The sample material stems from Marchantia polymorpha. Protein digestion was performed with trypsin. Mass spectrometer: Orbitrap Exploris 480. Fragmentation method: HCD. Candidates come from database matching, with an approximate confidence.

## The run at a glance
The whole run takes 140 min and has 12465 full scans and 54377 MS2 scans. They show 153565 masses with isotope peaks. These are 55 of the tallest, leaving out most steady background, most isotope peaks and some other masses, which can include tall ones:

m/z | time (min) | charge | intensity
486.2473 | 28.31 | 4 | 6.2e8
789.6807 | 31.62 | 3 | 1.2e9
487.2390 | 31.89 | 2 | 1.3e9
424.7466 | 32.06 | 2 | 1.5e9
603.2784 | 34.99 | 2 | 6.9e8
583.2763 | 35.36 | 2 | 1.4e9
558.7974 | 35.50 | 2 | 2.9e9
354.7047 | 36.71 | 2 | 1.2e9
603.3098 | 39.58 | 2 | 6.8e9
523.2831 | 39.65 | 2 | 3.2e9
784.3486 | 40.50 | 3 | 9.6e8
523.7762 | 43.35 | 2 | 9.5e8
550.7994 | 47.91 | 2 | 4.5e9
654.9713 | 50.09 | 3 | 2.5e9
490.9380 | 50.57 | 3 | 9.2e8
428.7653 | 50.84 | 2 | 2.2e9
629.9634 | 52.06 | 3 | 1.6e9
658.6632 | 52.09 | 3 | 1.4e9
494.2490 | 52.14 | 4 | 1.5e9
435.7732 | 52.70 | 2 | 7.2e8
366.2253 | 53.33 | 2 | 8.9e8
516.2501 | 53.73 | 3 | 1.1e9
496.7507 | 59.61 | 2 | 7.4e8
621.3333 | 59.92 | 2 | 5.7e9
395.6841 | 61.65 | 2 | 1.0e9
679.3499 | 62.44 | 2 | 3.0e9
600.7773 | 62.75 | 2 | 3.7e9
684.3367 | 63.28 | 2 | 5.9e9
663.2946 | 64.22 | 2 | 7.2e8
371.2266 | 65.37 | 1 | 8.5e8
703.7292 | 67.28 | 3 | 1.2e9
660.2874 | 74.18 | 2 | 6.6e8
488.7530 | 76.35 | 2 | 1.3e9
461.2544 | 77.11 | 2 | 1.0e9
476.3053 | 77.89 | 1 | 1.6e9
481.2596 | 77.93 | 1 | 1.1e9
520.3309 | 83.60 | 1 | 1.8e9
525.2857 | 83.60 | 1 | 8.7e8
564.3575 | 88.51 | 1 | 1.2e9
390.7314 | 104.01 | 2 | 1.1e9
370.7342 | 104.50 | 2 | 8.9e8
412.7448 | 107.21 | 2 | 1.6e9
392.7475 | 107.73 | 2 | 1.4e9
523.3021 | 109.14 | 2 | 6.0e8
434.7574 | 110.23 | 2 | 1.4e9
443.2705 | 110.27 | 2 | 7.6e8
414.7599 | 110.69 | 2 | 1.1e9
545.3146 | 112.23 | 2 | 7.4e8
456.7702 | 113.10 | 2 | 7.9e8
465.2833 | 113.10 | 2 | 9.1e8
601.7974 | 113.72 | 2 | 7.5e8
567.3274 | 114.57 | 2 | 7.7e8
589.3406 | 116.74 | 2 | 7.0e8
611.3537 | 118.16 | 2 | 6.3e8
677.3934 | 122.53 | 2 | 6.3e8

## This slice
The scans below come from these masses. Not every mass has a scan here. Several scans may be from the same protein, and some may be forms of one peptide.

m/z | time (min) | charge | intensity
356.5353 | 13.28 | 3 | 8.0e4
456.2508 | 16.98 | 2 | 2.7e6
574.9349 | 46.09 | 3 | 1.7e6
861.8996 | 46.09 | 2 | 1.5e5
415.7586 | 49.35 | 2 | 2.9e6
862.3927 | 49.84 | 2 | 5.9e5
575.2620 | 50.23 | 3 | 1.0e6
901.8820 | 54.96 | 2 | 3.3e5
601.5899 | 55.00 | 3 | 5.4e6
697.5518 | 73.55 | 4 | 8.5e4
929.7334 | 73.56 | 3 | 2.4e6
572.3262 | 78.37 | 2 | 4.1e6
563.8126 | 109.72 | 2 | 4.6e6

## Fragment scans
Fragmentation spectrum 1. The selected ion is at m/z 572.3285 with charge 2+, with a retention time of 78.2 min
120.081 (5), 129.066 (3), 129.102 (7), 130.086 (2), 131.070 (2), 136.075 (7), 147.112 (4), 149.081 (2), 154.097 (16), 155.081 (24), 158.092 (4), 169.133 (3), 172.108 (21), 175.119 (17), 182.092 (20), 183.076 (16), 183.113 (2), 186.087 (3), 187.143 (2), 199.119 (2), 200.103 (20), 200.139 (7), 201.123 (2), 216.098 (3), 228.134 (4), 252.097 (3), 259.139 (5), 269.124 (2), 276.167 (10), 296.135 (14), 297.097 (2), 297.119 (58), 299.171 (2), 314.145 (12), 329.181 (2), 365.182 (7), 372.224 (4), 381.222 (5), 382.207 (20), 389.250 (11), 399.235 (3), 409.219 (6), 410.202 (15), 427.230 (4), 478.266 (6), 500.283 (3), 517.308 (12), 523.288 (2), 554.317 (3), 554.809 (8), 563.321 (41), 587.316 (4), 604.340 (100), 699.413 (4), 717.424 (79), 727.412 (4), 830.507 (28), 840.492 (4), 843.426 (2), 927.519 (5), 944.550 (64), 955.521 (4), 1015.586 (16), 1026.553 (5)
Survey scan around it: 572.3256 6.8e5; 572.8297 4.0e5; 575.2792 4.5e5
Sequence: QANLLSQLTR (prob. 99%)
Protein: dynamin GTPase (AXG93_1838s1110, A0A176WGT2)
Annotated peaks: 158.092 = y1-NH3, 172.108 = a2, 175.119 = y1, 182.092 = b2-H2O, 183.076 = b2-NH3, 183.113 = internal LS-H2O, 186.087 = internal AN, 200.103 = b2, 200.139 = internal NL-CO, 201.123 = internal LS, 216.098 = internal SQ, 228.134 = internal NL, 259.139 = y2-NH3, 276.167 = y2, 296.135 = b3-H2O, 297.119 = b3-NH3, 299.171 = internal ANL, 314.145 = b3, 329.181 = internal LSQ, 372.224 = y3-NH3, 389.250 = y3, 399.235 = a4, 409.219 = b4-H2O, 410.202 = b4-NH3, 427.230 = b4, 500.283 = y4-NH3, 517.308 = y4, 523.288 = b5-NH3, 563.321 = parent-H2O++, 587.316 = y5-NH3, 604.340 = y5, 699.413 = y6-H2O, 717.424 = y6, 830.507 = y7, 927.519 = y8-NH3, 944.550 = y8, 1015.586 = y9

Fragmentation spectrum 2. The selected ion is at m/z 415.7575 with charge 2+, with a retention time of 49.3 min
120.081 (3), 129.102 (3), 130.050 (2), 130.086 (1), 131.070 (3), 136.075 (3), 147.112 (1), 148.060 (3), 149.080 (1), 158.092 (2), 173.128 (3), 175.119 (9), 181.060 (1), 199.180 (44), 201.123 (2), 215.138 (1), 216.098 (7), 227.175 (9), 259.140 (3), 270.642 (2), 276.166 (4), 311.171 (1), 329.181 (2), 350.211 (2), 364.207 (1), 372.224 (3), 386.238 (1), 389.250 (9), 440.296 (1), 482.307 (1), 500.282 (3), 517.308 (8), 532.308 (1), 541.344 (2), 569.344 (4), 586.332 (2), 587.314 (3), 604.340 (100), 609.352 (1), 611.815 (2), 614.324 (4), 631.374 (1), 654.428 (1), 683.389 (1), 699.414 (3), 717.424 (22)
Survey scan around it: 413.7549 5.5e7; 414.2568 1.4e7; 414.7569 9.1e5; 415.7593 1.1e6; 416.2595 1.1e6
Relative to scan 1, this peptide measures about 313.14 Da lighter. Shared peaks include scan 1's y1, y2, y3, y4, y5 and y6.
Sequence: LLSQLTR (prob. 99%)
Protein: dynamin GTPase (AXG93_1838s1110, A0A176WGT2)
Annotated peaks: 158.092 = y1-NH3, 173.128 = internal LS-CO, 175.119 = y1, 199.180 = a2, 201.123 = internal LS, 215.138 = internal LT, 216.098 = internal SQ, 227.175 = b2, 259.140 = y2-NH3, 276.166 = y2, 311.171 = internal LSQ-H2O, 329.181 = internal LSQ, 350.211 = y6-H2O++, 372.224 = y3-NH3, 389.250 = y3, 500.282 = y4-NH3, 517.308 = y4, 586.332 = y5-H2O, 587.314 = y5-NH3, 604.340 = y5, 699.414 = y6-H2O, 717.424 = y6

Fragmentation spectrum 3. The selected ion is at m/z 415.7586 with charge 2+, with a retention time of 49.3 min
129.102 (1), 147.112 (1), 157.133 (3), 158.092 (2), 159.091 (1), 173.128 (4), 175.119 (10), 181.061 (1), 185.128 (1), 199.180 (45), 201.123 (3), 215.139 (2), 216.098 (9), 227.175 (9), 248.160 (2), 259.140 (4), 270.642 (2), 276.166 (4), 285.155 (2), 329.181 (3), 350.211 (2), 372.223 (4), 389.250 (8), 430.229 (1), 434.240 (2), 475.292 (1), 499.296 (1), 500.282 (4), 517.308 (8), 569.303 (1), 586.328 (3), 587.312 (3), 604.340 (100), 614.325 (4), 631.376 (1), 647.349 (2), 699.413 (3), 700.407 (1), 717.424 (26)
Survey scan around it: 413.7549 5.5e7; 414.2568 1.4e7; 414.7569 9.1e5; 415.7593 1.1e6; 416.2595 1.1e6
The same precursor as scan 2 and at about the same time. The peaks in common include that scan's b2, y1, y2, y3, y4, y5 and y6.
Sequence: LLSQLTR (prob. 99%)
Protein: dynamin GTPase (AXG93_1838s1110, A0A176WGT2)
Annotated peaks: 158.092 = y1-NH3, 173.128 = internal LS-CO, 175.119 = y1, 199.180 = a2, 201.123 = internal LS, 215.139 = internal LT, 216.098 = internal SQ, 227.175 = b2, 259.140 = y2-NH3, 276.166 = y2, 329.181 = internal LSQ, 350.211 = y6-H2O++, 372.223 = y3-NH3, 389.250 = y3, 430.229 = internal SQLT, 499.296 = y4-H2O, 500.282 = y4-NH3, 517.308 = y4, 586.328 = y5-H2O, 587.312 = y5-NH3, 604.340 = y5, 699.413 = y6-H2O, 717.424 = y6

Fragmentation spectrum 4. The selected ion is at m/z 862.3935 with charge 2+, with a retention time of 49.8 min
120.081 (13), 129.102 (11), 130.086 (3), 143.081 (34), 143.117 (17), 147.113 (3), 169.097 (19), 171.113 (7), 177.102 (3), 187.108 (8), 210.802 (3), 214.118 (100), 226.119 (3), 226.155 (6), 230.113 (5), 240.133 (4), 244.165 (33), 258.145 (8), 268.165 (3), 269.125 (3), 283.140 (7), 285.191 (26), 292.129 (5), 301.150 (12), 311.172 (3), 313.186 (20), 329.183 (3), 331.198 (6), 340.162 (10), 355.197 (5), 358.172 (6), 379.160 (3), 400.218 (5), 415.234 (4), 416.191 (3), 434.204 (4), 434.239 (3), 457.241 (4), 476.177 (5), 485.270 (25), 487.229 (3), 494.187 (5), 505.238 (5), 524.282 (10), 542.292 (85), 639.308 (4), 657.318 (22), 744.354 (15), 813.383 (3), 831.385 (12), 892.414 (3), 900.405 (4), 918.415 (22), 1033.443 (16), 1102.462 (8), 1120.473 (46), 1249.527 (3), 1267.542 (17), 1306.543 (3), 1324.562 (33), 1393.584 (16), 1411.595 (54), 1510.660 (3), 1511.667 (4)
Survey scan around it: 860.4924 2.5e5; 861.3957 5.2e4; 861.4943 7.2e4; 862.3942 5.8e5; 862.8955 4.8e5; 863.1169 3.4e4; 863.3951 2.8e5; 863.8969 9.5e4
Sequence: AAAVSGFSDSSSN(deam)GPGSPK (prob. 99%)
Protein: dynamin GTPase (AXG93_1838s1110, A0A176WGT2)
Annotated peaks: 120.081 = imm. F, 129.102 = y1-H2O, 130.086 = y1-NH3, 143.081 = b2, 143.117 = internal AV-CO, 147.113 = y1, 169.097 = internal VS-H2O, 171.113 = internal AV, 187.108 = internal VS, 214.118 = b3, 226.155 = y2-H2O, 240.133 = internal AVS-H2O, 244.165 = y2, 258.145 = internal AVS, 285.191 = a4, 292.129 = internal SGF, 313.186 = b4, 329.183 = internal AAVS, 331.198 = y3, 379.160 = internal SGFS, 400.218 = b5, 416.191 = y9++, 457.241 = b6, 485.270 = y5, 524.282 = y6-H2O, 542.292 = y6, 639.308 = y7-H2O, 657.318 = y7, 744.354 = y8, 831.385 = y9, 900.405 = y10-H2O, 918.415 = y10, 1033.443 = y11, 1102.462 = y12-H2O, 1120.473 = y12, 1249.527 = y13-H2O, 1267.542 = y13, 1306.543 = y14-H2O, 1324.562 = y14, 1393.584 = b16, 1411.595 = y15, 1510.660 = y16, 1511.667 = y16 isotope

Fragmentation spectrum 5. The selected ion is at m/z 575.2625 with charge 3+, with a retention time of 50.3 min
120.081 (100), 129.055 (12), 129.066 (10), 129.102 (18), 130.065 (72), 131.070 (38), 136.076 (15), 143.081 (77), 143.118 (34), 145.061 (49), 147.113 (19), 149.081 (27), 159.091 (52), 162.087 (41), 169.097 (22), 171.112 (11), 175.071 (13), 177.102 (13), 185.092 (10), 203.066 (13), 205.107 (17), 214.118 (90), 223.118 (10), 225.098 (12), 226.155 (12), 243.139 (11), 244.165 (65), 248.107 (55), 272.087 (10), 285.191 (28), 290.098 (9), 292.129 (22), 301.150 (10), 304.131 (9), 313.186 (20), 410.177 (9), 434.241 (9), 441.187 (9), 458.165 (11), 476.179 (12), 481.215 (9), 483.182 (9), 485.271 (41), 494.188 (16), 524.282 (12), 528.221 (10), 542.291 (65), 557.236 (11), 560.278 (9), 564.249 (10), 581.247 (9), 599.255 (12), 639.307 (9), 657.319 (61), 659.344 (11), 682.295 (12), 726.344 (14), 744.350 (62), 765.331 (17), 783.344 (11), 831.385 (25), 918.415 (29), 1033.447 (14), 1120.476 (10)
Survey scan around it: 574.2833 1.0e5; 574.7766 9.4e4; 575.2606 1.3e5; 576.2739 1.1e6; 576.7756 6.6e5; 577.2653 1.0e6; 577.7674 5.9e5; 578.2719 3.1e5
Same neutral mass as scan 4, at another charge and at about the same time. The peaks in common include that scan's y5, y6, y7, y8, y9, y10, y11 and y12.
Sequence: AAAVSGFSDSSSN(deam)GPGSPK (prob. 99%)
Protein: dynamin GTPase (AXG93_1838s1110, A0A176WGT2)
Annotated peaks: 120.081 = imm. F, 129.102 = y1-H2O, 143.081 = b2, 143.118 = internal AV-CO, 145.061 = internal SG, 147.113 = y1, 171.112 = internal AV, 175.071 = internal SS, 185.092 = internal SP, 203.066 = internal SD, 214.118 = b3, 226.155 = y2-H2O, 243.139 = y5++, 244.165 = y2, 272.087 = internal SDS-H2O, 285.191 = a4, 290.098 = internal SDS, 292.129 = internal SGF, 313.186 = b4, 485.271 = y5, 524.282 = y6-H2O, 542.291 = y6, 639.307 = y7-H2O, 657.319 = y7, 726.344 = y8-H2O, 744.350 = y8, 831.385 = y9, 918.415 = y10, 1033.447 = y11, 1120.476 = y12

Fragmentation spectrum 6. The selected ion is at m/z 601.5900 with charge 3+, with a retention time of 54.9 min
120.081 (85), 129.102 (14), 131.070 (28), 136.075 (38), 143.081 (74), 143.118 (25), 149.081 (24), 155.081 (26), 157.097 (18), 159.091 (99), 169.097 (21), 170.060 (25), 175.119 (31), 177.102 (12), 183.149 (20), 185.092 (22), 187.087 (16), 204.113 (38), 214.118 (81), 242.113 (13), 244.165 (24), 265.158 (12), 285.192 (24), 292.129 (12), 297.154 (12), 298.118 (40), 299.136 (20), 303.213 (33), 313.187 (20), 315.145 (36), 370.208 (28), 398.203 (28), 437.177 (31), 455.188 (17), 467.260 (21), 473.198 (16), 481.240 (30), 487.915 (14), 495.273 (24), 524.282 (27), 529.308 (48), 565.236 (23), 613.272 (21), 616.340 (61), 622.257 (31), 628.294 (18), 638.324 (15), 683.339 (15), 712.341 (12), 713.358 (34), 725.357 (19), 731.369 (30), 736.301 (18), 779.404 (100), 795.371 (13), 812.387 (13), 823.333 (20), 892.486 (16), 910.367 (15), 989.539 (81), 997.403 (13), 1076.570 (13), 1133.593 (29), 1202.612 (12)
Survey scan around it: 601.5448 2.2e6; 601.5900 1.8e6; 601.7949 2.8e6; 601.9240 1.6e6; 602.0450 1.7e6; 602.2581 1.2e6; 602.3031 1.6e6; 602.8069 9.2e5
Against scan 4, the neutral mass is about 78.98 Da heavier. Recurring here: that scan's b2, b3, b4 and y2. Shifted by that mass: scan 4's y7 to 736.301, y8 to 823.333, y9 to 910.367, y10 to 997.403.
Sequence: AAAVSGFSDSSSNGPGS(ph)PK (prob. 98%)
Protein: dynamin GTPase (AXG93_1838s1110, A0A176WGT2)
Annotated peaks: 120.081 = imm. F, 129.102 = y1-H2O, 143.081 = b2, 157.097 = y3-H3PO4++, 214.118 = b3, 244.165 = y2, 285.192 = a4, 292.129 = internal SGF, 313.187 = b4, 370.208 = y4-H3PO4, 467.260 = y5-H3PO4, 524.282 = y6-H3PO4, 565.236 = y5, 622.257 = y6, 638.324 = y7-H3PO4, 725.357 = y8-H3PO4, 736.301 = y7, 812.387 = y9-H3PO4, 823.333 = y8, 910.367 = y9, 997.403 = y10

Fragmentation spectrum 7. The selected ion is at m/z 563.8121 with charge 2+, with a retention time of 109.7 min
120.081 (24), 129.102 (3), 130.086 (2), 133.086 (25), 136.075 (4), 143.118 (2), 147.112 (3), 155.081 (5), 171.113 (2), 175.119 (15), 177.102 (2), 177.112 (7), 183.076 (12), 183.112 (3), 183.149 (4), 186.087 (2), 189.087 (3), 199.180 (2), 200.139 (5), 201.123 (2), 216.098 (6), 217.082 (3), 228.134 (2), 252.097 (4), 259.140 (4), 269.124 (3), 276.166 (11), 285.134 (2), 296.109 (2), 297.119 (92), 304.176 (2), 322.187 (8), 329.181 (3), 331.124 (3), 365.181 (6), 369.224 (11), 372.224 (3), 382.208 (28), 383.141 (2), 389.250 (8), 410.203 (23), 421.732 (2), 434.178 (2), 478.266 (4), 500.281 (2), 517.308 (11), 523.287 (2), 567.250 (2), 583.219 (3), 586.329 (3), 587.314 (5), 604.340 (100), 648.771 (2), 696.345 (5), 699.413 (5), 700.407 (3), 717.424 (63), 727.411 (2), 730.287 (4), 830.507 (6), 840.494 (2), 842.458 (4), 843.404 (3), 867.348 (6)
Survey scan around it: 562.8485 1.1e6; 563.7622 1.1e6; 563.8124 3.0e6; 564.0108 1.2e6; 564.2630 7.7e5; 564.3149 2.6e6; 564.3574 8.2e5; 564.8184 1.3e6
Compared with scan 1, the neutral mass is about 17.03 Da lighter. Shared peaks include scan 1's y1, y2, y3, y4, y5, y6 and y7. Shifted by that mass: scan 1's b2 to 183.076, b3 to 297.119, b4 to 410.203.
Sequence: (pyro)-QANLLSQLTR (prob. 99%)
Protein: dynamin GTPase (AXG93_1838s1110, A0A176WGT2)
Annotated peaks: 155.081 = a2, 175.119 = y1, 183.076 = b2, 183.112 = internal LS-H2O, 186.087 = internal AN, 200.139 = internal NL-CO, 201.123 = internal LS, 216.098 = internal SQ, 228.134 = internal NL, 259.140 = y2-NH3, 269.124 = a3, 276.166 = y2, 297.119 = b3, 329.181 = internal LSQ, 372.224 = y3-NH3, 382.208 = a4, 389.250 = y3, 410.203 = b4, 500.281 = y4-NH3, 517.308 = y4, 523.287 = b5, 586.329 = y5-H2O, 587.314 = y5-NH3, 604.340 = y5, 699.413 = y6-H2O, 717.424 = y6, 830.507 = y7
Probable co-eluting peptide: AIHPGYGFLSENVHFAESC(mmts)K (4+), giving 147.112 = y1, 296.109 = y2, 322.187 = b3, 383.141 = y3, 583.219 = y5, 696.345 = b7, 730.287 = y6, 867.348 = y7

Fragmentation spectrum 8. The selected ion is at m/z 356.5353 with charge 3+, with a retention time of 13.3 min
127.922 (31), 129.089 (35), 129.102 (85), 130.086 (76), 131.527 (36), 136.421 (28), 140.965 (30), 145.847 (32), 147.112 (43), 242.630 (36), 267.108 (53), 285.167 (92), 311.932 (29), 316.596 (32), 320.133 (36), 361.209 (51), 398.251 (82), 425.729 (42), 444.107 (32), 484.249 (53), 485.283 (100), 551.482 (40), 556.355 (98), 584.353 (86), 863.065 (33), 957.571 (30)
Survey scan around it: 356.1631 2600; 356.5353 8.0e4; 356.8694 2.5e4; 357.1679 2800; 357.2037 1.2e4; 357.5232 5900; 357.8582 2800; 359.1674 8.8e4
Sequence: RQLSVHEAK (prob. 99%)
Protein: dynamin GTPase (AXG93_1838s1110, A0A176WGT2)
Annotated peaks: 129.102 = y1-H2O, 130.086 = y1-NH3, 147.112 = y1, 242.630 = y4++, 267.108 = internal HE, 285.167 = b2, 361.209 = b6++, 398.251 = b3, 425.729 = b7++, 484.249 = y4, 485.283 = b4, 556.355 = a5, 584.353 = b5

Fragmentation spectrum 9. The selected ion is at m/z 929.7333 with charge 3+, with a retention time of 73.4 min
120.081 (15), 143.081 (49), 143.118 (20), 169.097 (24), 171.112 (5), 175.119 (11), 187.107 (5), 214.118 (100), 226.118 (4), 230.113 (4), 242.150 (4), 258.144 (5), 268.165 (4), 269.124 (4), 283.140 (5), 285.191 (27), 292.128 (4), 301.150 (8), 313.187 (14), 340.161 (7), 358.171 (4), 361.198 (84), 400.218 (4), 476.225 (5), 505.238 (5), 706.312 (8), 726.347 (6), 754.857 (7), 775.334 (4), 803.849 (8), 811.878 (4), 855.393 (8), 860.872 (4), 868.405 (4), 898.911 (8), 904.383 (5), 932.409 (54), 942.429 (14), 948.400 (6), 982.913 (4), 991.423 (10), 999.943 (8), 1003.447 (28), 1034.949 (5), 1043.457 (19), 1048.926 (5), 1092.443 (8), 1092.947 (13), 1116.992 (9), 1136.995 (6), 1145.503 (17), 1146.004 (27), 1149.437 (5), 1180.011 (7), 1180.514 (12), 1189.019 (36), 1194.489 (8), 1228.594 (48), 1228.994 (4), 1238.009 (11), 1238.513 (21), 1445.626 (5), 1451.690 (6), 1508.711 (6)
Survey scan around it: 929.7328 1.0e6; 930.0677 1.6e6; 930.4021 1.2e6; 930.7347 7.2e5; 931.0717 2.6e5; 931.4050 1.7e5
Compared with scan 6, the neutral mass is about 984.43 Da heavier. Recurring here: that scan's b2, b3 and b4. Shifted by that mass: scan 6's y2 to 1228.594 (y10 here).
Sequence: AAAVSGFSDSSSNGPGS(ph)PKAPETEDWR (prob. 98%)
Protein: dynamin GTPase (AXG93_1838s1110, A0A176WGT2)
Annotated peaks: 120.081 = imm. F, 143.081 = b2, 143.118 = internal AV-CO, 169.097 = internal AP, 171.112 = internal AV, 175.119 = y1, 187.107 = internal VS, 214.118 = b3, 242.150 = internal AAV, 258.144 = internal AVS, 269.124 = internal NGP, 285.191 = a4, 292.128 = internal SGF, 313.187 = b4, 361.198 = y2, 400.218 = b5, 476.225 = y3, 706.312 = y5, 726.347 = y13-H3PO4++, 754.857 = y14-H3PO4++, 775.334 = y13++, 803.849 = y14++, 811.878 = y15-H3PO4++, 855.393 = y16-H3PO4++, 860.872 = y15++, 898.911 = y17-H3PO4++, 904.383 = y16++, 932.409 = y7, 942.429 = y18-H3PO4++, 982.913 = y18-NH3++, 991.423 = y18++, 999.943 = y19-H3PO4++, 1003.447 = y8, 1043.457 = y20-H3PO4++, 1048.926 = y19++, 1092.443 = y20++, 1092.947 = y20++ isotope, 1116.992 = y21-H3PO4++, 1145.503 = y22-H3PO4++, 1146.004 = y22-H3PO4++ isotope, 1189.019 = y23-H3PO4++, 1194.489 = y22++, 1228.594 = y10, 1228.994 = y23-H2O++, 1238.009 = y23++, 1238.513 = y23++ isotope, 1451.690 = y13-H3PO4, 1508.711 = y14-H3PO4

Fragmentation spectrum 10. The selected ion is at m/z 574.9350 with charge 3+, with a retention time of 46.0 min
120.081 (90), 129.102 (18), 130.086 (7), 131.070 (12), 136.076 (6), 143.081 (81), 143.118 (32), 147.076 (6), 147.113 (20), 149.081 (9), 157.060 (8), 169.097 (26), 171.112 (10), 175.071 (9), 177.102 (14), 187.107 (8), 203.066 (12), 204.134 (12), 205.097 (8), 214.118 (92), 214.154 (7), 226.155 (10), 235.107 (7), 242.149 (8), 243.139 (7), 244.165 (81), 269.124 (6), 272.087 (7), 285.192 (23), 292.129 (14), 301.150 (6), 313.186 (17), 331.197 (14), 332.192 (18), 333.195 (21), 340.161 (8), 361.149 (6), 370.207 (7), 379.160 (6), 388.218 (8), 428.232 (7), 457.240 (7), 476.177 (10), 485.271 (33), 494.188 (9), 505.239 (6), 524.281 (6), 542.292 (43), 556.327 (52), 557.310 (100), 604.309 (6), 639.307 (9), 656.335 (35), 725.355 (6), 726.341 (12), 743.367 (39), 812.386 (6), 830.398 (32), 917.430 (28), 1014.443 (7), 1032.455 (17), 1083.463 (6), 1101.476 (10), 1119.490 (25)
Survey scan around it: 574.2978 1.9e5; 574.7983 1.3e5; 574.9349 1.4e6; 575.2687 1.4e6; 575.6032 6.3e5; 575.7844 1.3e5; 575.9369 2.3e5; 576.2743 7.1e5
Against scan 5, this peptide measures about 0.98 Da lighter. The peaks in common include that scan's b2, b3, b4, y1, y2, y5, y5++ and y6. Shifted by that mass: that scan's y7 to 656.335, y8 to 743.367, y9 to 830.398, y10 to 917.430, y11 to 1032.455.
Sequence: AAAVSGFSDSSSNGPGSPK (prob. 99%)
Protein: dynamin GTPase (AXG93_1838s1110, A0A176WGT2)
Annotated peaks: 120.081 = imm. F, 129.102 = y1-H2O, 130.086 = y1-NH3, 143.081 = b2, 143.118 = internal AV-CO, 147.076 = internal SS-CO, 147.113 = y1, 157.060 = internal SS-H2O, 169.097 = internal VS-H2O, 171.112 = internal AV, 175.071 = internal SS, 177.102 = internal GF-CO, 187.107 = internal VS, 203.066 = internal SD, 205.097 = internal GF, 214.118 = b3, 226.155 = y2-H2O, 235.107 = internal FS, 242.149 = internal AAV, 243.139 = y5++, 244.165 = y2, 269.124 = internal NGP, 285.192 = a4, 292.129 = internal SGF, 313.186 = b4, 331.197 = y3, 370.207 = y4-H2O, 379.160 = internal SGFS, 388.218 = y4, 457.240 = b6, 485.271 = y5, 524.281 = y6-H2O, 542.292 = y6, 604.309 = b7, 639.307 = y7-NH3, 656.335 = y7, 725.355 = y8-H2O, 726.341 = y8-NH3, 743.367 = y8, 812.386 = y9-H2O, 830.398 = y9, 917.430 = y10, 1014.443 = y11-H2O, 1032.455 = y11, 1101.476 = y12-H2O, 1119.490 = y12

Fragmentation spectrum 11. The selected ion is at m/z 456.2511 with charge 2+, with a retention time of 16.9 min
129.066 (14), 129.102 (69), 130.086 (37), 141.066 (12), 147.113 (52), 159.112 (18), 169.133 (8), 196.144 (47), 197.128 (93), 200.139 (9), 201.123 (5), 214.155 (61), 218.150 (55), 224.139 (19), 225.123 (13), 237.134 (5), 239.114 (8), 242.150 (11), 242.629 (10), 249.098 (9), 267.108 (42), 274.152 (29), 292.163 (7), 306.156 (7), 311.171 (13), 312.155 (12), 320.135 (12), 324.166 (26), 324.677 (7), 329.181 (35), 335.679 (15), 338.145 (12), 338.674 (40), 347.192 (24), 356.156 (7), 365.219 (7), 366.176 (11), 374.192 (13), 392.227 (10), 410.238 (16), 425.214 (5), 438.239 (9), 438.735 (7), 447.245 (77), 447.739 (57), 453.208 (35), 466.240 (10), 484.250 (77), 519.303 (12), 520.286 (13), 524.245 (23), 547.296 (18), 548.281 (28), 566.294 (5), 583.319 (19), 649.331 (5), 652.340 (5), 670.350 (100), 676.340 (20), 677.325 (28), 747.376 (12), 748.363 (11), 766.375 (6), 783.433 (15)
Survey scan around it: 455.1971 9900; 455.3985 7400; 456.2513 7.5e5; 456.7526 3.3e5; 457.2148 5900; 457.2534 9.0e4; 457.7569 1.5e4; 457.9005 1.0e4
Compared with scan 8, this peptide measures about 156.10 Da lighter. The peaks in common include scan 8's y1, y4 and y4++. Shifted by that mass: scan 8's b3 to 242.150 (b2 here), b4 to 329.181 (b3 here).
Sequence: QLSVHEAK (prob. 99%)
Protein: dynamin GTPase (AXG93_1838s1110, A0A176WGT2)
Annotated peaks: 129.102 = y1-H2O, 130.086 = y1-NH3, 147.113 = y1, 200.139 = y2-H2O, 201.123 = y2-NH3, 214.155 = a2, 218.150 = y2, 224.139 = b2-H2O, 225.123 = b2-NH3, 237.134 = internal VH, 239.114 = internal HE-CO, 242.150 = b2, 242.629 = y4++, 249.098 = internal HE-H2O, 267.108 = internal HE, 274.152 = b5-H2O++, 292.163 = y5++, 306.156 = internal SVH-H2O, 311.171 = b3-H2O, 312.155 = b3-NH3, 320.135 = internal HEA-H2O, 324.166 = internal SVH, 329.181 = b3, 335.679 = y6++, 338.145 = internal HEA, 338.674 = b6-H2O++, 347.192 = y3, 366.176 = internal VHE, 374.192 = b7-H2O++, 410.238 = b4-H2O, 447.245 = parent-H2O++, 447.739 = parent-NH3++, 453.208 = internal SVHE, 466.240 = y4-H2O, 484.250 = y4, 547.296 = b5-H2O, 548.281 = b5-NH3, 566.294 = y5-NH3, 583.319 = y5, 652.340 = y6-H2O, 670.350 = y6, 676.340 = b6-H2O, 677.325 = b6-NH3, 747.376 = b7-H2O, 748.363 = b7-NH3, 783.433 = y7

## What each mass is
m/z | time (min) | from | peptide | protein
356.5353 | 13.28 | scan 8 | RQLSVHEAK | dynamin GTPase (A0A176WGT2)
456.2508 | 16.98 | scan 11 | QLSVHEAK | dynamin GTPase (A0A176WGT2)
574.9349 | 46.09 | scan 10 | AAAVSGFSDSSSNGPGSPK | dynamin GTPase (A0A176WGT2)
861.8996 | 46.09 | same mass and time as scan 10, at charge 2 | AAAVSGFSDSSSNGPGSPK | dynamin GTPase (A0A176WGT2)
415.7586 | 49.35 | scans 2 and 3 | LLSQLTR | dynamin GTPase (A0A176WGT2)
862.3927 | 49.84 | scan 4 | AAAVSGFSDSSSN(deam)GPGSPK | dynamin GTPase (A0A176WGT2)
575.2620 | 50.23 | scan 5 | AAAVSGFSDSSSN(deam)GPGSPK | dynamin GTPase (A0A176WGT2)
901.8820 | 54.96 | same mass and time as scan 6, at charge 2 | AAAVSGFSDSSSNGPGS(ph)PK | dynamin GTPase (A0A176WGT2)
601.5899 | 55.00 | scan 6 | AAAVSGFSDSSSNGPGS(ph)PK | dynamin GTPase (A0A176WGT2)
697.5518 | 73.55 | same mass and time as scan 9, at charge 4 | AAAVSGFSDSSSNGPGS(ph)PKAPETEDWR | dynamin GTPase (A0A176WGT2)
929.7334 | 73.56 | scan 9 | AAAVSGFSDSSSNGPGS(ph)PKAPETEDWR | dynamin GTPase (A0A176WGT2)
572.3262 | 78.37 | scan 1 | QANLLSQLTR | dynamin GTPase (A0A176WGT2)
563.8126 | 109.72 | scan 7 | (pyro)-QANLLSQLTR | dynamin GTPase (A0A176WGT2)

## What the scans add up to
- Scans 1, 2, 3, 4, 5, 6, 7, 8, 9, 10 and 11: 6 peptides of dynamin GTPase (AXG93_1838s1110, A0A176WGT2). These scans cover residues 840-884 of its 955 residues.